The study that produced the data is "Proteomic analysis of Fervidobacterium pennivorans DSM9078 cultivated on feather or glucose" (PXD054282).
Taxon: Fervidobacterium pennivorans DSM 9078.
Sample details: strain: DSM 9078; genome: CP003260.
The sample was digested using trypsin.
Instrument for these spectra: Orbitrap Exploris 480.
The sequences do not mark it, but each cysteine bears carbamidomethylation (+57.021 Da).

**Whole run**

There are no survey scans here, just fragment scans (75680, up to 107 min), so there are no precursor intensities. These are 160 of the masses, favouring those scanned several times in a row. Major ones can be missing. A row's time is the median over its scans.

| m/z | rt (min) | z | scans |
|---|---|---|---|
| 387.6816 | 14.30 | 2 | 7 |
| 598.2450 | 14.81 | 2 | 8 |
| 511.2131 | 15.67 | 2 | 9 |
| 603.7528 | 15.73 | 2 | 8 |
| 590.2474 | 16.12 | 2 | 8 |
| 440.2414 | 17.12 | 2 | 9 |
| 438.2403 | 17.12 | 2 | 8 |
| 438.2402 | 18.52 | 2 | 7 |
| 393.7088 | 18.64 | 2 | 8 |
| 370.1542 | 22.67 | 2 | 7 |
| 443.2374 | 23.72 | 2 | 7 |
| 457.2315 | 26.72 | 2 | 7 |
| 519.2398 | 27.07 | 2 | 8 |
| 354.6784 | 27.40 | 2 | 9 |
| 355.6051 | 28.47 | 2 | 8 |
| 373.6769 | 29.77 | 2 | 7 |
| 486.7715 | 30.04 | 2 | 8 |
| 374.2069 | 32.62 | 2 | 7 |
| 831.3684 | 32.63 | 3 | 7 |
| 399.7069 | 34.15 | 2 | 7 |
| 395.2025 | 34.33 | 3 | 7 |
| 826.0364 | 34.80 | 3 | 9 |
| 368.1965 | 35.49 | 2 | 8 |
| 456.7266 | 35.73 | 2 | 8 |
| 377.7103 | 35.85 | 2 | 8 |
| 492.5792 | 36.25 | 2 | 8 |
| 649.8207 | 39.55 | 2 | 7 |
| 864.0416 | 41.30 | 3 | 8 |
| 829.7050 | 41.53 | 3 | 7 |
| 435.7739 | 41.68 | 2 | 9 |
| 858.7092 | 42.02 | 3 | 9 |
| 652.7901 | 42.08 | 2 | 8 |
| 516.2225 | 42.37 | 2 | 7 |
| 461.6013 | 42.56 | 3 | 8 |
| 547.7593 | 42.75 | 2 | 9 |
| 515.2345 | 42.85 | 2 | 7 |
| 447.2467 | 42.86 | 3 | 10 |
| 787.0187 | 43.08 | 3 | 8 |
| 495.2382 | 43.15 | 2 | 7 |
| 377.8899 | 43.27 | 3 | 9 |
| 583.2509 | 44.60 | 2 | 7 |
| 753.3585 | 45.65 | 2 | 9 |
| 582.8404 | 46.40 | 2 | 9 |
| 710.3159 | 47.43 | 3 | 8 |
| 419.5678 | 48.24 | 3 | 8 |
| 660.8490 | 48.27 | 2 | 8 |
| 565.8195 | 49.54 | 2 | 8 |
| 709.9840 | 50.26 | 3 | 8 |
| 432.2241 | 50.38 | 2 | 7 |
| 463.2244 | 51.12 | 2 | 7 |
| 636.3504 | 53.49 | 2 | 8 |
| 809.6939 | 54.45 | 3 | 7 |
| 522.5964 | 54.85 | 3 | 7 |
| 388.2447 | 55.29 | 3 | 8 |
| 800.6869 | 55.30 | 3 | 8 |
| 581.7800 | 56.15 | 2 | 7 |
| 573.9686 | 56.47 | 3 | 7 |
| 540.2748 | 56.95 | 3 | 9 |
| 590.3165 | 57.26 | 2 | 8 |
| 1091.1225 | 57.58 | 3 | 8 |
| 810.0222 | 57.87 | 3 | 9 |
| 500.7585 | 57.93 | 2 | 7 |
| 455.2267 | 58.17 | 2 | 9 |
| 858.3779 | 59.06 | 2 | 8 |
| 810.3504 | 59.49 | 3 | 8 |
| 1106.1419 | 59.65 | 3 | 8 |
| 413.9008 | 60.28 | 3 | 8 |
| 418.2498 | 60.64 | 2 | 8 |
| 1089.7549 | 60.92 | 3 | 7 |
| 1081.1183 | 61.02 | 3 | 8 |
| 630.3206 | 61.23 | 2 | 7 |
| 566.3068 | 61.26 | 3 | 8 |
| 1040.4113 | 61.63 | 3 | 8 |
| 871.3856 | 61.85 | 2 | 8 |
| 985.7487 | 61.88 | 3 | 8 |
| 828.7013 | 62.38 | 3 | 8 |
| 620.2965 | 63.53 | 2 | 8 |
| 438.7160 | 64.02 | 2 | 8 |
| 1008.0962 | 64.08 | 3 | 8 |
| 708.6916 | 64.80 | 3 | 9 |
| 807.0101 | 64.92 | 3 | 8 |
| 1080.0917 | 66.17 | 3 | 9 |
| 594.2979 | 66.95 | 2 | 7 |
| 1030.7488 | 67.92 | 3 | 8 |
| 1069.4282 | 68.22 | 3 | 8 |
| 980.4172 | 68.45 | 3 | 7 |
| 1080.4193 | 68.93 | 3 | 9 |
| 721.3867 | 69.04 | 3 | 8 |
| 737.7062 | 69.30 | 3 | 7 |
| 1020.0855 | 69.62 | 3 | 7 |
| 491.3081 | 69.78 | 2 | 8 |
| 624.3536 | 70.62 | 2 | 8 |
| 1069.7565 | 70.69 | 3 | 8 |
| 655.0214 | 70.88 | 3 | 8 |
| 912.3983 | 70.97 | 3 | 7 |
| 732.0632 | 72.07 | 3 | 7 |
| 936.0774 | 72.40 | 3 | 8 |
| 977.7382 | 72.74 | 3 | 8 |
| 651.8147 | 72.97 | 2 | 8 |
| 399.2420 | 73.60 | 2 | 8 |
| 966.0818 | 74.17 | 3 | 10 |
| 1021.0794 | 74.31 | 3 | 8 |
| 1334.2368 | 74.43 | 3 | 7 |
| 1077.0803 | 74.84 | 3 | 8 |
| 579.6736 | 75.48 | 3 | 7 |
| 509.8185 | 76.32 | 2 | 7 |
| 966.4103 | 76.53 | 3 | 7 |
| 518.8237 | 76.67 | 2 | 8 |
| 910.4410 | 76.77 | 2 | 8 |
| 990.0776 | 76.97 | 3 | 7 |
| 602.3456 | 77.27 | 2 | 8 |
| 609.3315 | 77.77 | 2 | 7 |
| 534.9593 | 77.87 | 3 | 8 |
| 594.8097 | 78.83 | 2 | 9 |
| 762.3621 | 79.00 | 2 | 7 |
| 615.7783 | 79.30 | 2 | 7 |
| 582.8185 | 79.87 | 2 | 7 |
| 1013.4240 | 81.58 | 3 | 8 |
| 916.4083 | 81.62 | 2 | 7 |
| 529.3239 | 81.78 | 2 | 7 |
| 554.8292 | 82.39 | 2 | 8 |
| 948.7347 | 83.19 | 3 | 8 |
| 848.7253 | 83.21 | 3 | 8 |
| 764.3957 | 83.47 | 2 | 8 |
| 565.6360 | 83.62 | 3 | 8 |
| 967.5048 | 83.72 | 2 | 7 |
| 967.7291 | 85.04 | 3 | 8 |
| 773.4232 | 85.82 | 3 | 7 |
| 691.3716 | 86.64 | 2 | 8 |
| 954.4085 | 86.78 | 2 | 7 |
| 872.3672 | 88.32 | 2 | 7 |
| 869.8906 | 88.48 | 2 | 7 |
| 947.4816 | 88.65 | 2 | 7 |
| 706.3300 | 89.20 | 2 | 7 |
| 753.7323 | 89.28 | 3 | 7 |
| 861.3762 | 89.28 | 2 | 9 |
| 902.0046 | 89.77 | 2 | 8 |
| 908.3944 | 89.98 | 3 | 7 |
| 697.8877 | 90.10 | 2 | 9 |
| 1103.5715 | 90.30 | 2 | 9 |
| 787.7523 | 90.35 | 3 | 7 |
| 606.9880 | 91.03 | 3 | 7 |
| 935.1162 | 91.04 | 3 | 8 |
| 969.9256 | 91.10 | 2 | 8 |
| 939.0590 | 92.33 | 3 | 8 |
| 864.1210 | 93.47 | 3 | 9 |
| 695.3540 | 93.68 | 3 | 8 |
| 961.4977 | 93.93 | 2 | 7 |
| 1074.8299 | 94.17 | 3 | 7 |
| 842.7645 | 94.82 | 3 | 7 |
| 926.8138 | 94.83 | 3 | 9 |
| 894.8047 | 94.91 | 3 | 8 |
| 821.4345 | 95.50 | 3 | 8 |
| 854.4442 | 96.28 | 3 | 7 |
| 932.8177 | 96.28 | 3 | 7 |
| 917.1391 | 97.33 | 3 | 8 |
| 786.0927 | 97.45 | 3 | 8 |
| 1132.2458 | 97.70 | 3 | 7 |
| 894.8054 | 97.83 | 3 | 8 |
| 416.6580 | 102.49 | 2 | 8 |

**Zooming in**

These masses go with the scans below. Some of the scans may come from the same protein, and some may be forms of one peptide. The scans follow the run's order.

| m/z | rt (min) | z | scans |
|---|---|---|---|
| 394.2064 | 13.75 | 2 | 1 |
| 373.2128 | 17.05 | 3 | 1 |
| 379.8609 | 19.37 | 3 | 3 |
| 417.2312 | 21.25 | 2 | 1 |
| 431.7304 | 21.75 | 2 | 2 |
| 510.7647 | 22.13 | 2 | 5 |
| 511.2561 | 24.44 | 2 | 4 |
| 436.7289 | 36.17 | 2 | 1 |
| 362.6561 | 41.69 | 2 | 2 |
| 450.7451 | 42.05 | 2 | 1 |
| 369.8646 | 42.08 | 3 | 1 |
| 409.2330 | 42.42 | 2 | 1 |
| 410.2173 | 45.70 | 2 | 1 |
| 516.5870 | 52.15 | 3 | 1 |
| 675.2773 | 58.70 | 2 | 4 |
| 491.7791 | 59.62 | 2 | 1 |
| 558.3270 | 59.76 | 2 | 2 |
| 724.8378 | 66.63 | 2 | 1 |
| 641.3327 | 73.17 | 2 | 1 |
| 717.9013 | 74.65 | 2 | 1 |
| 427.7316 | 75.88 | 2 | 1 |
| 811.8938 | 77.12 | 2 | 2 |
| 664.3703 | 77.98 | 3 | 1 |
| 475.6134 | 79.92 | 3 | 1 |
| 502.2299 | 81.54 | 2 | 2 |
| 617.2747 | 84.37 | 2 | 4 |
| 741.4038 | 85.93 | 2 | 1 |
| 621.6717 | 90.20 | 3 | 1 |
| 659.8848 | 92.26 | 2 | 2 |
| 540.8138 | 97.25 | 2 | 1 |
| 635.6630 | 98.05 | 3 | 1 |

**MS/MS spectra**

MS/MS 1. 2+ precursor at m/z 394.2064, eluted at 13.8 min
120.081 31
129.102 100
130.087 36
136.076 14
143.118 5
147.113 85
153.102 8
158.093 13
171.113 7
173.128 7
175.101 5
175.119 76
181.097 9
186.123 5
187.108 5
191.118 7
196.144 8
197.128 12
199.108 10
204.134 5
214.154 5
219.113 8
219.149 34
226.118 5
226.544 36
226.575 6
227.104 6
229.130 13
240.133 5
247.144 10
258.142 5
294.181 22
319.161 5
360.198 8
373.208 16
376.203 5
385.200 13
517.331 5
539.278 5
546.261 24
Ranked matches:
1) QLGENAR 85%
From: Permease (DUF2074) (Ferpe_0802, H9UBM5)
Peak labels:
y1-NH3	158.093
y1	175.119
a2	214.154
y2-NH3	229.130
y3	360.198
parent-H2O++	385.200
y5	546.261

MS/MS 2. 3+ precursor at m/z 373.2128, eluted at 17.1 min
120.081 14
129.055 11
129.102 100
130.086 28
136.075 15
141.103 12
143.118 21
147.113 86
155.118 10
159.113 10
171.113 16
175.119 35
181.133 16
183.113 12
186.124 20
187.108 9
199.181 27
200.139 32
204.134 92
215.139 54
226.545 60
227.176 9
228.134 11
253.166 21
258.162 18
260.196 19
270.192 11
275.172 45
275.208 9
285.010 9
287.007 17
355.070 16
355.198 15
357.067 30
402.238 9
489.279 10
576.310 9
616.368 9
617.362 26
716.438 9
Ranked matches:
1) NISSVDVQKK 99%
From: Hydrolase, TatD family (Ferpe_1003, H9UC69)
Peak labels:
y1-H2O	129.102
y1-NH3	130.086
y1	147.113
a2	200.139
b2	228.134
y2	275.208
y7++	402.238
y5	617.362
y6	716.438

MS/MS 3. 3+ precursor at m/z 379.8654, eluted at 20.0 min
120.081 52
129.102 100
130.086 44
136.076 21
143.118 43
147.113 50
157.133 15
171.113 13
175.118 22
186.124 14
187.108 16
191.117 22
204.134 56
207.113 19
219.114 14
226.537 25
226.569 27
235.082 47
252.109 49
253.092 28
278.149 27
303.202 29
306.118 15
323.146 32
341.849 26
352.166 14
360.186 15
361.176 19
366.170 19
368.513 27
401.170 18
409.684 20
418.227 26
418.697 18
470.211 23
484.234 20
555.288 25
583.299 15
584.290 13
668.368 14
Ranked matches:
1) NHAFLHDVGK 99%
From: HD-GYP domain-containing protein (Ferpe_0945, H9UC12)
Peak labels:
F immonium	120.081
y1-H2O	129.102
y1-NH3	130.086
y1	147.113
y2-H2O	186.124
y2-NH3	187.108
internal-AF-CO	191.117
y2	204.134
internal-AF	219.114
b2-NH3	235.082
b2	252.109
internal-HD	253.092
y5++	278.149
y3	303.202
b3-NH3	306.118
b3	323.146
y9+++	341.849
b6-NH3++	352.166
b7-NH3++	409.684
y4	418.227
b4	470.211
y5	555.288
b5	583.299
y6	668.368

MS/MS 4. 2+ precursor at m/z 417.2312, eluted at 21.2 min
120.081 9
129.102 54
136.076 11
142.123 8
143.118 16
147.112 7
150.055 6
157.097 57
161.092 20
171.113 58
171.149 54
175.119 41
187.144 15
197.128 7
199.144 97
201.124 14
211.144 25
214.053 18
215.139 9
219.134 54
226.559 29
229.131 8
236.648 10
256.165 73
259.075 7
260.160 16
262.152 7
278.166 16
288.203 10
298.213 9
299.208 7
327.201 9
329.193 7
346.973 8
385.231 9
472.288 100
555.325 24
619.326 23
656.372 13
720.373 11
Ranked matches:
1) LTM[Oxidation]PISR 99%
From: Permease (DUF2074) (Ferpe_0802, H9UBM5)
Peak labels:
y1	175.119
a2	187.144
b2-H2O	197.128
b2	215.139
y4++	236.648
y2	262.152
parent-CH4SO++	385.231
y4	472.288
y5-CH4SO	555.325
y5	619.326
y6-CH4SO	656.372
y6	720.373

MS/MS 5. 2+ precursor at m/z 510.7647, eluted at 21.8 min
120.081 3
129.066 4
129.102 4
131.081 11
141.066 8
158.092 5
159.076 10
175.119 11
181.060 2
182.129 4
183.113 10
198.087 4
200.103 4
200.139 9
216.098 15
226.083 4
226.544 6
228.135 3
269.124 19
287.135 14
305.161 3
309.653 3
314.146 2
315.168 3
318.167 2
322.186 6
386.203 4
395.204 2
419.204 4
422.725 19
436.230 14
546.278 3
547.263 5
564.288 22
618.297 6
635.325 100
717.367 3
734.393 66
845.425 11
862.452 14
Ranked matches:
1) ASQVAQNFR 99%
From: Prepilin-type N-terminal cleavage/methylation domain-containing protein (Ferpe_0619, H9UB55)
Peak labels:
F immonium	120.081
a2	131.081
b2-H2O	141.066
y1-NH3	158.092
b2	159.076
y1	175.119
internal-SQ-H2O	198.087
internal-AQ	200.103
internal-QV-CO	200.139
internal-SQ	216.098
internal-QV	228.135
b3-H2O	269.124
b3	287.135
y2-NH3	305.161
y5-NH3++	309.653
internal-AQN	314.146
internal-SQV	315.168
y5++	318.167
y2	322.186
b4	386.203
y3-NH3	419.204
y3	436.230
y4-H2O	546.278
y4-NH3	547.263
y4	564.288
y5-NH3	618.297
y5	635.325
y6-NH3	717.367
y6	734.393
y7-NH3	845.425
y7	862.452

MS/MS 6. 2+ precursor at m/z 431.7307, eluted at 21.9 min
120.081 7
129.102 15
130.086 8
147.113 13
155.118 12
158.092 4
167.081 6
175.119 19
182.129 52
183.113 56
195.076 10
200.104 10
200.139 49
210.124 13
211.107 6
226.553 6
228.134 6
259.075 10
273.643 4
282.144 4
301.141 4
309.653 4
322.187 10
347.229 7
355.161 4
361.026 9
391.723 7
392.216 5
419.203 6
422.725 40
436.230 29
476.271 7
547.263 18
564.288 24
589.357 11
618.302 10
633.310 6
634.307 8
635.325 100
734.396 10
Against scan 5, this peptide measures about 158.07 Da lighter. Recurring here: that scan's y1, y2, y3, y4, y5 and y6. Shifted by that mass: scan 5's b4 to 228.134 (b2 here).
Ranked matches:
1) QVAQNFR 99%
From: Prepilin-type N-terminal cleavage/methylation domain-containing protein (Ferpe_0619, H9UB55)
Peak labels:
F immonium	120.081
y1-NH3	158.092
y1	175.119
internal-AQ	200.104
a2	200.139
b2-H2O	210.124
b2-NH3	211.107
b2	228.134
b3-NH3	282.144
y5-NH3++	309.653
y2	322.187
y3-NH3	419.203
parent-H2O++	422.725
y3	436.230
y4-NH3	547.263
y4	564.288
y5-NH3	618.302
y5	635.325
y6	734.396

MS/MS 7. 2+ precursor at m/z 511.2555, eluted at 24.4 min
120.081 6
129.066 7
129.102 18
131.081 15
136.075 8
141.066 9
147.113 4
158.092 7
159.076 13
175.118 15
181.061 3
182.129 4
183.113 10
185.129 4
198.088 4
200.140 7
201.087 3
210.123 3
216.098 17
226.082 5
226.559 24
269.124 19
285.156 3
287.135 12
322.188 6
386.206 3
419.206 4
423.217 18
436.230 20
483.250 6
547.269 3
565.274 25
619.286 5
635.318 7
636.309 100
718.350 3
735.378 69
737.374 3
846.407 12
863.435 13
Compared with scan 5, this peptide measures about 0.98 Da heavier. The peaks in common include scan 5's b2, b3, b4, y1, y2 and y3. Moved by the same mass: scan 5's y4 to 565.274, y5 to 636.309, y6 to 735.378, y7 to 863.435.
Ranked matches:
1) ASQVAQ[Deamidated]NFR 98%
From: Prepilin-type N-terminal cleavage/methylation domain-containing protein (Ferpe_0619, H9UB55)
Peak labels:
F immonium	120.081
a2	131.081
b2-H2O	141.066
y1-NH3	158.092
b2	159.076
y1	175.118
internal-SQ-H2O	198.088
internal-AQ[Deamidated]	201.087
internal-SQ	216.098
b3-H2O	269.124
b3	287.135
y2	322.188
b4	386.206
y3-NH3	419.206
y3	436.230
y4	565.274
y5-NH3	619.286
y5	636.309
y6-NH3	718.350
y6	735.378
y7-NH3	846.407
y7	863.435

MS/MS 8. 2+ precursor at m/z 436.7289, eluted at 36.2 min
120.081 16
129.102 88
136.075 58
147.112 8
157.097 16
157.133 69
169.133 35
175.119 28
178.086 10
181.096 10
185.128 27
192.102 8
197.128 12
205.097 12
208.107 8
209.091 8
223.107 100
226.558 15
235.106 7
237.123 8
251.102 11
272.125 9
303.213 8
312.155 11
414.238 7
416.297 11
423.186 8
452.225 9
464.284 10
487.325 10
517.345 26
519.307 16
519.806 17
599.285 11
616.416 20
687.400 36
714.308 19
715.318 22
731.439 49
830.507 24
Ranked matches: no peptide assigned

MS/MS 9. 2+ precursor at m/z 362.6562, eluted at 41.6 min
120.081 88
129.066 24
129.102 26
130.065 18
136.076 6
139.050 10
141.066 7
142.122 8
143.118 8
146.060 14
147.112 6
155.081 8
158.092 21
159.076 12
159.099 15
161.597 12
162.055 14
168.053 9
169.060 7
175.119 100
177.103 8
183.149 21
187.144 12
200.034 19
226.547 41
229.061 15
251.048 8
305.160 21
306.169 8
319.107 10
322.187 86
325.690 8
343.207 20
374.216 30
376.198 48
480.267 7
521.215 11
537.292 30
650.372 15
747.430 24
Ranked matches: unassigned

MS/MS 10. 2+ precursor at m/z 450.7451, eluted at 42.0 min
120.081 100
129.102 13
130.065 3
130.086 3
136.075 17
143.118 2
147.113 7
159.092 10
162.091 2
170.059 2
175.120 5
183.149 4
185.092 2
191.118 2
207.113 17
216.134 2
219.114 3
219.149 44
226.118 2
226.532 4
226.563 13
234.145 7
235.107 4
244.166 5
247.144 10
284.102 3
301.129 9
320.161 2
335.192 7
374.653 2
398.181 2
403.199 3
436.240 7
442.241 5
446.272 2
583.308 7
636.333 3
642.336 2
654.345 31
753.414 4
Ranked matches:
1) FVAFTTSK 99%
From: Permease (DUF2074) (Ferpe_0802, H9UBM5)
Peak labels:
F immonium	120.081
y1-H2O	129.102
y1-NH3	130.086
y1	147.113
internal-AF-CO	191.118
y2-H2O	216.134
internal-AF	219.114
a2	219.149
y2	234.145
b2	247.144
internal-AFT	320.161
y3	335.192
y4	436.240
y5	583.308
y6-H2O	636.333
y6	654.345
y7	753.414

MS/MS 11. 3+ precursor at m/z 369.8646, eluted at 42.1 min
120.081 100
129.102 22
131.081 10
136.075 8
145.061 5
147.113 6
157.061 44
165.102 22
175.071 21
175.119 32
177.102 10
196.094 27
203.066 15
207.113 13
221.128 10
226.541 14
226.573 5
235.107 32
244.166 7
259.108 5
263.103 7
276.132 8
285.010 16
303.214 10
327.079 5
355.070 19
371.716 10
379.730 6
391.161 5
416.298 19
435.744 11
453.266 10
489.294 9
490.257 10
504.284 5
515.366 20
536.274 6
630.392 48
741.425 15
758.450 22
Ranked matches:
1) SDFQDVLKR 99%
From: Hydrolase, TatD family (Ferpe_1003, H9UC69)
Peak labels:
F immonium	120.081
a2	175.071
y1	175.119
b2	203.066
internal-DF-CO	235.107
internal-DF	263.103
internal-FQ	276.132
y2	303.214
y6++	379.730
internal-DFQ	391.161
y3	416.298
y7++	453.266
y4	515.366
y5	630.392
y6-NH3	741.425
y6	758.450

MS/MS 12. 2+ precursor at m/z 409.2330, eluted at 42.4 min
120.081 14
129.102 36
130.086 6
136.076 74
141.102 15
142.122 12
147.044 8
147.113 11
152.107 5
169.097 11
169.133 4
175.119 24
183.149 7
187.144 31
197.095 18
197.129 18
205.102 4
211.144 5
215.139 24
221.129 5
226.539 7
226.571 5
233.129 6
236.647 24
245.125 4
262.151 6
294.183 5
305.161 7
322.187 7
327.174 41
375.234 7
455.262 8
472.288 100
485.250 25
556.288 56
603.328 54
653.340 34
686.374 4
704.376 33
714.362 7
Against scan 4, this peptide measures about 16.00 Da lighter. Recurring here: scan 4's b2, y1, y2, y4 and y4++. Moved by the same mass: scan 4's y5 to 603.328, y6 to 704.376.
Ranked matches:
1) LTMPISR 99%
From: Permease (DUF2074) (Ferpe_0802, H9UBM5)
Peak labels:
y1	175.119
internal-PI-CO	183.149
a2	187.144
b2-H2O	197.129
internal-PI	211.144
b2	215.139
y4++	236.647
y2-NH3	245.125
y2	262.151
y3	375.234
y4-NH3	455.262
y4	472.288
y5	603.328
y6	704.376

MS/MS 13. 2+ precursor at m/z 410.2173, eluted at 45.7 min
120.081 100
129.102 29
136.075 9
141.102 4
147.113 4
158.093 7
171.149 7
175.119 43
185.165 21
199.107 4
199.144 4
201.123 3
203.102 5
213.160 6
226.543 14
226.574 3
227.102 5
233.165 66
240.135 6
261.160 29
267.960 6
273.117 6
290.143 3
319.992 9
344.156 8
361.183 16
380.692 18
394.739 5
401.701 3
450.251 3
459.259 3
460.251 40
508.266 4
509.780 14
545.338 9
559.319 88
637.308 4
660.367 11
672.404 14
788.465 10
Ranked matches: unassigned

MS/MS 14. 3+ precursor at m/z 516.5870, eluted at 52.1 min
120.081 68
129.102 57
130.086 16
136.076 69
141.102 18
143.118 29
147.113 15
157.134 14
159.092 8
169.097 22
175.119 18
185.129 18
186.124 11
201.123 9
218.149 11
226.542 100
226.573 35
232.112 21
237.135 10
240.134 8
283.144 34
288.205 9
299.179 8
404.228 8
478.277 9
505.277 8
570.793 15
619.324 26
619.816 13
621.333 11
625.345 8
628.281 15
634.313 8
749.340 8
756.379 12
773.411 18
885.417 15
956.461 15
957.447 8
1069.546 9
Ranked matches:
1) GIVHAFSSDETWAK 99%
From: Hydrolase, TatD family (Ferpe_1003, H9UC69)
Peak labels:
F immonium	120.081
y1-H2O	129.102
y1-NH3	130.086
a2	143.118
y1	147.113
W immonium	159.092
y2-NH3	201.123
y2	218.149
y3	404.228
b5	478.277
y4	505.277
b6	625.345
y5	634.313
y6	749.340

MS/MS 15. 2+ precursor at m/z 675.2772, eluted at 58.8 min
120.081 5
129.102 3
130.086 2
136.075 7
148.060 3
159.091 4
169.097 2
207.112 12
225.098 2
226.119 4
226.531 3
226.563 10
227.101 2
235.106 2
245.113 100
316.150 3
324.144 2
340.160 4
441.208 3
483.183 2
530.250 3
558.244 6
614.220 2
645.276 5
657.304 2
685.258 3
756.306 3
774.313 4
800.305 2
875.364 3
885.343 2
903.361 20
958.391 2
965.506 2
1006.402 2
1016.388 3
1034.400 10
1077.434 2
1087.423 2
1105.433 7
Ranked matches: no confident match

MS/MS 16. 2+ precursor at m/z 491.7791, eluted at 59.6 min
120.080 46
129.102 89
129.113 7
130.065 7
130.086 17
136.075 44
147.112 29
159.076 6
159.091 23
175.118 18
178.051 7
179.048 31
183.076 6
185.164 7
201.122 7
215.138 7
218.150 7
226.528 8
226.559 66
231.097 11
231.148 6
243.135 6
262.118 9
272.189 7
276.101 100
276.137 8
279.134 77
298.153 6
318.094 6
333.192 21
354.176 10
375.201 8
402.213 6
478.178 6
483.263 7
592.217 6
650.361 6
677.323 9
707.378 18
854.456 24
Ranked matches:
1) KFGGFLWK 99%
From: Permease (DUF2074) (Ferpe_0802, H9UBM5)
Peak labels:
F immonium	120.080
y1-H2O	129.102
y1-NH3	130.086
y1	147.112
W immonium	159.091
internal-FGG	262.118
b3	333.192
internal-GGFL	375.201
parent-NH3++	483.263
b6	650.361
y6	707.378
y7	854.456

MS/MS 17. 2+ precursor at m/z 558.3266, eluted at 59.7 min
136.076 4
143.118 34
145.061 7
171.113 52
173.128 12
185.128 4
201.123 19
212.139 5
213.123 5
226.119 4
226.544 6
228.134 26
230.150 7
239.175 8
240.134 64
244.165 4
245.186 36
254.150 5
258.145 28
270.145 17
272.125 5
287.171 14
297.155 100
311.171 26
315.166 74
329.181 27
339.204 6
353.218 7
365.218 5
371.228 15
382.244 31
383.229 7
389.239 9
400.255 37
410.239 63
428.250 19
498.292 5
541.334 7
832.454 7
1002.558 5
Ranked matches:
1) IGIGGPITYPK 90%
From: Hydrolase, TatD family (Ferpe_1003, H9UC69)
Peak labels:
Y immonium	136.076
a2	143.118
b2	171.113
y2	244.165
y8	832.454
y10	1002.558

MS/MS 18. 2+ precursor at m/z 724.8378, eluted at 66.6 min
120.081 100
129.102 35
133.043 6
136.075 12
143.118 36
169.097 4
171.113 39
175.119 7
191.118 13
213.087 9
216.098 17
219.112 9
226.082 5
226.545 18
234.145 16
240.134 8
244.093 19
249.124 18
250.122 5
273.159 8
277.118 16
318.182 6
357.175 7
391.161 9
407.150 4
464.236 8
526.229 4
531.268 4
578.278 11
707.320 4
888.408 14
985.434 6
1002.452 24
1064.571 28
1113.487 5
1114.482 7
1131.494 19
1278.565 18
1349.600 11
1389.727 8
Ranked matches:
1) VAFENYFNTEKS 99%
From: Prepilin-type N-terminal cleavage/methylation domain-containing protein (Ferpe_0619, H9UB55)
Peak labels:
F immonium	120.081
Y immonium	136.075
a2	143.118
b2	171.113
internal-AF-CO	191.118
internal-NT	216.098
internal-AF	219.112
internal-EN-H2O	226.082
y2	234.145
internal-EN	244.093
internal-FE-CO	249.124
internal-FE	277.118
b3	318.182
internal-FEN	391.161
y4	464.236
internal-YFNT	526.229
y5	578.278
y7	888.408
b8	985.434
y8	1002.452
y9-H2O	1113.487
y9	1131.494
y10	1278.565
y11	1349.600

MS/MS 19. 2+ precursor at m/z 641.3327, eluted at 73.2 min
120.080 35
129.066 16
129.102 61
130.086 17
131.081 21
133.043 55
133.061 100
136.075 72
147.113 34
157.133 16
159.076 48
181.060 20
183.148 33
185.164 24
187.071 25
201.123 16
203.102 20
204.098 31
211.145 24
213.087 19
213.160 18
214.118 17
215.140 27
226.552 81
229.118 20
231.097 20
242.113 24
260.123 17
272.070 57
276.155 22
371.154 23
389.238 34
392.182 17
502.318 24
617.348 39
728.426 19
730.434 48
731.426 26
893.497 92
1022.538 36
Ranked matches:
1) TGTEYLDILEK 99%
From: Hydrolase, TatD family (Ferpe_1003, H9UC69)
Peak labels:
y1-H2O	129.102
y1-NH3	130.086
a2	131.081
Y immonium	136.075
y1	147.113
b2	159.076
internal-LD-CO	201.123
internal-TE-CO	203.102
internal-TE-H2O	213.087
internal-LD	229.118
internal-TE	231.097
b3-H2O	242.113
b3	260.123
y2	276.155
b4-H2O	371.154
y3	389.238
internal-YLD	392.182
y4	502.318
y5	617.348
y6	730.434
y7	893.497
y8	1022.538

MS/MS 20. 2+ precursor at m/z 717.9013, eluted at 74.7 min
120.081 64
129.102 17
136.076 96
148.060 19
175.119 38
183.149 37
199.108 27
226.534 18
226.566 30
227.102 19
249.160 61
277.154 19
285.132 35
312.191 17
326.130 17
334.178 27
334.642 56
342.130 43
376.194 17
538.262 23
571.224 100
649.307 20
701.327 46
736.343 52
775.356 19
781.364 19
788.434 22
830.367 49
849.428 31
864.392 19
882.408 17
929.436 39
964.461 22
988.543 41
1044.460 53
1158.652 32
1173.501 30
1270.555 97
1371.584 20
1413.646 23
Ranked matches:
1) YLGLSLNLQNTAK 90%
From: Permease (DUF2074) (Ferpe_0802, H9UBM5)
Peak labels:
y1-H2O	129.102
Y immonium	136.076
a2	249.160
b2	277.154
b3	334.178
y7	788.434
y9	988.543
y11	1158.652

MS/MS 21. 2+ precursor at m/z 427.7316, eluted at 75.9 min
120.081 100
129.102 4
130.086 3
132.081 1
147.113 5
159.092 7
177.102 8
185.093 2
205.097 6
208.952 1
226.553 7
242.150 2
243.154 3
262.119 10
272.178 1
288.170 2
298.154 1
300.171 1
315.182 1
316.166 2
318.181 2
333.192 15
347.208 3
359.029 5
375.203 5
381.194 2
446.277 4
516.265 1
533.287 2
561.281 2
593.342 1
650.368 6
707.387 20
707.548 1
Against scan 16, the neutral mass is about 128.10 Da lighter. Recurring here: scan 16's y1 and y6. Moved by the same mass: scan 16's b3 to 205.097 (b2 here).
Ranked matches:
1) FGGFLWK 99%
From: Permease (DUF2074) (Ferpe_0802, H9UBM5)
Peak labels:
F immonium	120.081
y1-H2O	129.102
y1-NH3	130.086
y1	147.113
W immonium	159.092
a2	177.102
b2	205.097
b3	262.119
internal-LW-CO	272.178
internal-LW	300.171
y2-H2O	315.182
y2-NH3	316.166
internal-GFL	318.181
y2	333.192
internal-GGFL	375.203
y3	446.277
y4	593.342
y5	650.368
y6	707.387

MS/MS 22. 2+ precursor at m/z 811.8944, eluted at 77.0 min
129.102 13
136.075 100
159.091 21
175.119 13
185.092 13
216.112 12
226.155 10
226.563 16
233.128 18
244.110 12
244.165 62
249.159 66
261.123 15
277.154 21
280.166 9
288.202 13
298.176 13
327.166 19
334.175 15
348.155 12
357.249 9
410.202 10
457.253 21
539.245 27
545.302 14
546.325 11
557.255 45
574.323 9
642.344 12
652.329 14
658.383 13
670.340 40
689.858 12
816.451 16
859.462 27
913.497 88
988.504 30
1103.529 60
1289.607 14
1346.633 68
Ranked matches:
1) YLGWDESNIQELR 99%
From: HD-GYP domain-containing protein (Ferpe_0945, H9UC12)
Peak labels:
Y immonium	136.075
W immonium	159.091
y1	175.119
internal-GW-CO	216.112
internal-GW	244.110
a2	249.159
b2	277.154
y2	288.202
b3	334.175
y4	545.302
y5	658.383
y7	859.462
y8	988.504
y9	1103.529
y10	1289.607
y11	1346.633
Likely also present: YPSLLGM[Oxidation]NKDGTLIPSAATEIPK/3 at m/z 811.43, with y2 244.165, b2 261.123, b3 348.155, y3 357.249, b5 574.323, y9 913.497

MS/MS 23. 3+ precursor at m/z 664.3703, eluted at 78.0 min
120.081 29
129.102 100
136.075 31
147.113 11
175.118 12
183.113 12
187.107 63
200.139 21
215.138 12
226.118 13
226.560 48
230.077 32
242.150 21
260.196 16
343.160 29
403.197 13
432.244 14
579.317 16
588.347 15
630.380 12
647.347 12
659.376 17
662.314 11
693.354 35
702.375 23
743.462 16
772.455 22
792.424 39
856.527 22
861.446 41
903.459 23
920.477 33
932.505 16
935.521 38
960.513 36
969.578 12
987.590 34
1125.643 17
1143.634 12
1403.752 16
Ranked matches:
1) KAGLFAPQDKYIEELLR 90%
From: HD-GYP domain-containing protein (Ferpe_0945, H9UC12)
Peak labels:
b3-H2O++	120.081
Y immonium	136.075
y1	175.118
b2-NH3	183.113
b2	200.139
internal-AGL	242.150
b6	588.347
y5	659.376
y11++	702.375
y6	772.455
y7	935.521
y11	1403.752
Likely also present: AKYGVQVDVIQVNFGDIK/3 at m/z 665.03, with y1 147.113, y2 260.196, y4 432.244, y5 579.317, b6 647.347, y6 693.354, y7 792.424, b8 861.446, y8 920.477, b9 960.513

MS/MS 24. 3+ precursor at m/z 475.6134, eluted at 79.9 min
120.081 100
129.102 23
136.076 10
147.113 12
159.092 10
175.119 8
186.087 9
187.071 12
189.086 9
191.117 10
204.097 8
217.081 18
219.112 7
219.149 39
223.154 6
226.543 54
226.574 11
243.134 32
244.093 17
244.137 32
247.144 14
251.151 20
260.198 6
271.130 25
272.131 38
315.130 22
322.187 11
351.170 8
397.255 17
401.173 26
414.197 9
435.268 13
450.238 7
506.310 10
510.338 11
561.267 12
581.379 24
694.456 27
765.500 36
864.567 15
Ranked matches:
1) VFADQVALALHLK 99%
From: Hydrolase, TatD family (Ferpe_1003, H9UC69)
Peak labels:
F immonium	120.081
y1-H2O	129.102
y1	147.113
internal-AD	187.071
internal-FA-CO	191.117
internal-FA	219.112
a2	219.149
internal-LH-CO	223.154
internal-DQ	244.093
b2	247.144
internal-LH	251.151
y2	260.198
internal-ADQ	315.130
internal-ALH	322.187
y3	397.255
internal-ADQV	414.197
internal-LALH	435.268
y4	510.338
b5	561.267
y5	581.379
y6	694.456
y7	765.500
y8	864.567

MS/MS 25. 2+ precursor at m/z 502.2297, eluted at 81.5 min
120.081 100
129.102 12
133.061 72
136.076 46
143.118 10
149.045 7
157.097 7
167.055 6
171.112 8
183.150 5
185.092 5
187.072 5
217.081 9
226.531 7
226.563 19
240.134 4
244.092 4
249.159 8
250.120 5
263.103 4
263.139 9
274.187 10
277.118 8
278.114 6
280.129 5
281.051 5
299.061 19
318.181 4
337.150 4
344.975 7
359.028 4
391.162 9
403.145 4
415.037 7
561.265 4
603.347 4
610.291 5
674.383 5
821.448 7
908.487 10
Against scan 18, the neutral mass is about 445.22 Da lighter. Recurring here: scan 18's b2 and b3. Moved by the same mass: scan 18's y5 to 133.061 (y1 here).
Ranked matches:
1) VAFENYFN 95%
From: Prepilin-type N-terminal cleavage/methylation domain-containing protein (Ferpe_0619, H9UB55)
Peak labels:
F immonium	120.081
y1	133.061
Y immonium	136.076
a2	143.118
b2	171.112
internal-EN	244.092
internal-NY-CO	250.120
y2-NH3	263.103
internal-FE	277.118
internal-NY	278.114
y2	280.129
b3	318.181
internal-FEN	391.162
b5	561.265

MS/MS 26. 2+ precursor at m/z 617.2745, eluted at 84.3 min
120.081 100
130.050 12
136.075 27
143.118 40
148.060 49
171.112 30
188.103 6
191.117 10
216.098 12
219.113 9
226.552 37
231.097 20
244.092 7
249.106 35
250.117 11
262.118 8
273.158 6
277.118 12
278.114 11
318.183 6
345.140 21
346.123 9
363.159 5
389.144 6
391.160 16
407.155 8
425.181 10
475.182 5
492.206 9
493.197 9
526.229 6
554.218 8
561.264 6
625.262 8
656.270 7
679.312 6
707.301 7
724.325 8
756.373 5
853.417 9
Relative to scan 18, this peptide measures about 215.13 Da lighter. Recurring here: that scan's b2 and b3. Shifted by that mass: that scan's y4 to 249.106 (y2 here).
Ranked matches:
1) VAFENYFNTE 99%
From: Prepilin-type N-terminal cleavage/methylation domain-containing protein (Ferpe_0619, H9UB55)
Peak labels:
F immonium	120.081
y1-H2O	130.050
Y immonium	136.075
a2	143.118
y1	148.060
b2	171.112
internal-NT-CO	188.103
internal-AF-CO	191.117
internal-NT	216.098
internal-AF	219.113
y2-H2O	231.097
internal-EN	244.092
y2	249.106
internal-NY-CO	250.117
internal-FN	262.118
internal-FE	277.118
internal-NY	278.114
b3	318.183
y3-H2O	345.140
y3-NH3	346.123
internal-ENY-H2O	389.144
internal-FEN	391.160
internal-ENY	407.155
internal-NYF	425.181
y4-H2O	492.206
y4-NH3	493.197
internal-YFNT	526.229
internal-FENY	554.218
b5	561.264
b6-NH3	707.301
b6	724.325

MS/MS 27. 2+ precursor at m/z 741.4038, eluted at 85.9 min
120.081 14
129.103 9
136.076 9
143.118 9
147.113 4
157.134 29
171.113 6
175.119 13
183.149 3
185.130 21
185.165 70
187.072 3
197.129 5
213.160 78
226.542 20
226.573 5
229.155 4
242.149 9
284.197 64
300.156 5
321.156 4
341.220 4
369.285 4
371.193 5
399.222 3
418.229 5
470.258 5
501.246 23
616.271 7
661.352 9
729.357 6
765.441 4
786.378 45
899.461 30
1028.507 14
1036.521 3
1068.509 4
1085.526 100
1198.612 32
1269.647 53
Ranked matches:
1) VIAIGEIGLDYYR 99%
From: Hydrolase, TatD family (Ferpe_1003, H9UC69)
Peak labels:
Y immonium	136.076
internal-IG-CO	143.118
internal-IA-CO	157.134
internal-IG	171.113
y1	175.119
internal-IA	185.130
a2	185.165
internal-GE	187.072
b2	213.160
internal-AIG	242.149
b3	284.197
internal-IGE	300.156
y2-NH3	321.156
internal-AIGE	371.193
internal-IGLD	399.222
y3	501.246
y4	616.271
y5	729.357
y6	786.378
y7	899.461
y8	1028.507
y9-NH3	1068.509
y9	1085.526
y10	1198.612
y11	1269.647

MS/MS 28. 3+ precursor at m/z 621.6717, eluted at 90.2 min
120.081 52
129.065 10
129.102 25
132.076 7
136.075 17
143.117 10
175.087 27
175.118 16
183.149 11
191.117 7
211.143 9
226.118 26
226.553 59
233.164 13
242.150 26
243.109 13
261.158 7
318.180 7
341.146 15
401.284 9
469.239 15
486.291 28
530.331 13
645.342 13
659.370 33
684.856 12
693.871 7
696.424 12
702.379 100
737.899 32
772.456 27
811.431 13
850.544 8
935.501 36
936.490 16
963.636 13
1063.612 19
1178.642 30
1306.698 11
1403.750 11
Compared with scan 23, the neutral mass is about 128.10 Da lighter. The peaks in common include that scan's y1, y5, y6, y11 and y11++.
Ranked matches:
1) AGLFAPQDKYIEELLR 99%
From: HD-GYP domain-containing protein (Ferpe_0945, H9UC12)
Peak labels:
F immonium	120.081
b2	129.065
Y immonium	136.075
y1	175.118
internal-PQ	226.118
internal-LF-CO	233.164
b3	242.150
internal-LF	261.158
internal-GLF	318.180
internal-PQD	341.146
y3	401.284
internal-PQDK	469.239
y4	530.331
y10-NH3++	645.342
y5	659.370
y11-NH3++	693.871
y11++	702.379
y12++	737.899
y6	772.456
y13++	811.431
y8	1063.612
y9	1178.642
y10	1306.698
y11	1403.750

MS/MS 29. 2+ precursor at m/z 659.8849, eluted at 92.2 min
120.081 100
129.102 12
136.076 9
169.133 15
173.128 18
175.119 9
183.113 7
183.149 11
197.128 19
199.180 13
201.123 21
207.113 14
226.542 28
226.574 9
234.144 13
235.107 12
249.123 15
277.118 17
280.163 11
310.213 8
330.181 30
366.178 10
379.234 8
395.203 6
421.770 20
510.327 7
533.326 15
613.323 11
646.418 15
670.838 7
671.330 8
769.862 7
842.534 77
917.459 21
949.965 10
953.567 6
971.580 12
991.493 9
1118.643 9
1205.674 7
Ranked matches:
1) LSFEPVISLVSK 99%
From: Ribonuclease HII (rnhB, H9UE67)
Peak labels:
F immonium	120.081
y1-H2O	129.102
internal-PV-CO	169.133
a2	173.128
b2-H2O	183.113
internal-PV	197.128
b2	201.123
internal-SF-CO	207.113
y2	234.144
internal-SF	235.107
internal-FE-CO	249.123
internal-FE	277.118
internal-PVI	310.213
b3-H2O	330.181
y8++	421.770
internal-PVISL	510.327
y5	533.326
y6	646.418
y8	842.534
y9-H2O	953.567
y9	971.580
y10	1118.643
y11	1205.674

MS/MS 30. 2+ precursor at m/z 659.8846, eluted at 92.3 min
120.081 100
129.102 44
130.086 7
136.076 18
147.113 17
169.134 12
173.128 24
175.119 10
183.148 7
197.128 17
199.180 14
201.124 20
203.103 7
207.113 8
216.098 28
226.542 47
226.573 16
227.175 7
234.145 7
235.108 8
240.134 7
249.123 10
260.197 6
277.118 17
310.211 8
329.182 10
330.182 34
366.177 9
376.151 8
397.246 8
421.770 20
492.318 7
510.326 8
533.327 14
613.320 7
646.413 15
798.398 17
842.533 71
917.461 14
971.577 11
Same precursor as scan 29 and at about the same time. Recurring here: that scan's b2, y2, y5, y6, y8, y8++ and y9.
Ranked matches:
1) LSFEPVISLVSK 99%
From: Ribonuclease HII (rnhB, H9UE67)
Peak labels:
F immonium	120.081
y1-H2O	129.102
y1-NH3	130.086
y1	147.113
internal-PV-CO	169.134
a2	173.128
internal-PV	197.128
b2	201.124
internal-SF-CO	207.113
y2	234.145
internal-SF	235.108
internal-FE-CO	249.123
internal-FE	277.118
internal-PVI	310.211
b3-H2O	330.182
internal-PVIS	397.246
y8++	421.770
internal-PVISL	510.326
y5	533.327
y6	646.413
y8	842.533
y9	971.577

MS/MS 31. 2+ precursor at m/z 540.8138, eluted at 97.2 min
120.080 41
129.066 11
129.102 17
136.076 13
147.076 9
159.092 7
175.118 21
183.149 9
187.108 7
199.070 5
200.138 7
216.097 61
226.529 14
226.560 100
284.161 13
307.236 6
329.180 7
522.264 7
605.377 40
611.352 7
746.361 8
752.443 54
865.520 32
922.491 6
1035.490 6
Ranked matches:
1) TNIFGFILR 85%
From: Permease (DUF2074) (Ferpe_0802, H9UBM5)
Peak labels:
F immonium	120.080
y1	175.118
b2-NH3	199.070
b2	216.097
b3	329.180
y5	605.377
y6	752.443
y7	865.520

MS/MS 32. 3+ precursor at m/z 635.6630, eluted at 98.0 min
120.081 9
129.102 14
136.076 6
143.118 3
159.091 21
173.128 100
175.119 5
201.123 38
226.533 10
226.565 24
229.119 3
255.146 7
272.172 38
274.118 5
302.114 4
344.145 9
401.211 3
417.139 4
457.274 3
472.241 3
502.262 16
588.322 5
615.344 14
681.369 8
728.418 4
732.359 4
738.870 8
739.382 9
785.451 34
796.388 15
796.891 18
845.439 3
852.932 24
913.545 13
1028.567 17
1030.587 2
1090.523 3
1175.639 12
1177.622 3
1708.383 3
Ranked matches:
1) SLLDDWFDKGLITEPR 99%
From: Ribonuclease HII (rnhB, H9UE67)
Peak labels:
F immonium	120.081
W immonium	159.091
a2	173.128
y1	175.119
b2	201.123
internal-LD	229.119
y2-NH3	255.146
y2	272.172
internal-DW-CO	274.118
internal-DW	302.114
internal-LDD	344.145
y3	401.211
internal-DDW	417.139
y8++	457.274
y4	502.262
y10++	588.322
y5	615.344
y11++	681.369
y6	728.418
y12++	738.870
y7	785.451
y13++	796.388
y13++ iso1	796.891
y14++	852.932
y8	913.545
y9	1028.567
y10	1175.639

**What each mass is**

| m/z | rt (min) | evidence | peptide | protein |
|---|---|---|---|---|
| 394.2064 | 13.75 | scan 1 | QLGENAR | Permease (DUF2074) (H9UBM5) |
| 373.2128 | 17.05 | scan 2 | NISSVDVQKK | Hydrolase, TatD family (H9UC69) |
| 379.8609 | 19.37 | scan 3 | NHAFLHDVGK | HD-GYP domain-containing protein (H9UC12) |
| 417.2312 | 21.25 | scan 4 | LTM[Oxidation]PISR | Permease (DUF2074) (H9UBM5) |
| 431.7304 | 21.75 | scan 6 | QVAQNFR | Prepilin-type N-terminal cleavage/methylation domain-containing protein (H9UB55) |
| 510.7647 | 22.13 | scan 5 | ASQVAQNFR | Prepilin-type N-terminal cleavage/methylation domain-containing protein (H9UB55) |
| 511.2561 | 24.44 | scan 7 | ASQVAQ[Deamidated]NFR | Prepilin-type N-terminal cleavage/methylation domain-containing protein (H9UB55) |
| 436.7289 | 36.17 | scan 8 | unknown | - |
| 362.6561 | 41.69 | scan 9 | unknown | - |
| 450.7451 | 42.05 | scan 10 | FVAFTTSK | Permease (DUF2074) (H9UBM5) |
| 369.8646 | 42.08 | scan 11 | SDFQDVLKR | Hydrolase, TatD family (H9UC69) |
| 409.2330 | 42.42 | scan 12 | LTMPISR | Permease (DUF2074) (H9UBM5) |
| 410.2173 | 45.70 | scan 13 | unknown | - |
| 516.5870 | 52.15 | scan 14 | GIVHAFSSDETWAK | Hydrolase, TatD family (H9UC69) |
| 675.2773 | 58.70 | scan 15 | unknown | - |
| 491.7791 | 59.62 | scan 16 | KFGGFLWK | Permease (DUF2074) (H9UBM5) |
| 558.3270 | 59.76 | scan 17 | IGIGGPITYPK | Hydrolase, TatD family (H9UC69) |
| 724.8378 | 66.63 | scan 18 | VAFENYFNTEKS | Prepilin-type N-terminal cleavage/methylation domain-containing protein (H9UB55) |
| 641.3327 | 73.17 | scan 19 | TGTEYLDILEK | Hydrolase, TatD family (H9UC69) |
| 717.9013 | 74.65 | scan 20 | YLGLSLNLQNTAK | Permease (DUF2074) (H9UBM5) |
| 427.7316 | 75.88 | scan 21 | FGGFLWK | Permease (DUF2074) (H9UBM5) |
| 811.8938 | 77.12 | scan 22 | YLGWDESNIQELR | HD-GYP domain-containing protein (H9UC12) |
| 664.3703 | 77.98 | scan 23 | KAGLFAPQDKYIEELLR | HD-GYP domain-containing protein (H9UC12) |
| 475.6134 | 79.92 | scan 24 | VFADQVALALHLK | Hydrolase, TatD family (H9UC69) |
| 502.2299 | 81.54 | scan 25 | VAFENYFN | Prepilin-type N-terminal cleavage/methylation domain-containing protein (H9UB55) |
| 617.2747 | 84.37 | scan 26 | VAFENYFNTE | Prepilin-type N-terminal cleavage/methylation domain-containing protein (H9UB55) |
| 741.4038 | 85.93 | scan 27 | VIAIGEIGLDYYR | Hydrolase, TatD family (H9UC69) |
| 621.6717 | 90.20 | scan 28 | AGLFAPQDKYIEELLR | HD-GYP domain-containing protein (H9UC12) |
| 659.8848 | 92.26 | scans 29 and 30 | LSFEPVISLVSK | rnhB |
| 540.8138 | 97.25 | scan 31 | TNIFGFILR | Permease (DUF2074) (H9UBM5) |
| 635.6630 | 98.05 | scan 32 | SLLDDWFDKGLITEPR | rnhB |

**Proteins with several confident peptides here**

- Scans 1, 4, 10, 12, 16, 20, 21 and 31: 7 peptides of Permease (DUF2074) (Ferpe_0802, H9UBM5). These scans cover residues 10-22, 110-116, 151-159, 215-221, 225-232 and 295-302 of its 514 residues.
- Scans 2, 11, 14, 17, 19, 24 and 27: 7 peptides of Hydrolase, TatD family (Ferpe_1003, H9UC69). These scans cover residues 24-32, 79-89, 97-132, 160-173 and 182-192 of its 281 residues.
- Scans 3, 22, 23 and 28: 4 peptides of HD-GYP domain-containing protein (Ferpe_0945, H9UC12). These scans cover residues 65-81 and 115-137 of its 270 residues.
- Scans 5, 6, 7, 18, 25 and 26: 5 peptides of Prepilin-type N-terminal cleavage/methylation domain-containing protein (Ferpe_0619, H9UB55). These scans cover residues 37-45 and 49-60 of its 134 residues.
- Scans 29, 30 and 32: 2 peptides of Ribonuclease HII (rnhB, H9UE67). These scans cover residues 198-225 of its 251 residues.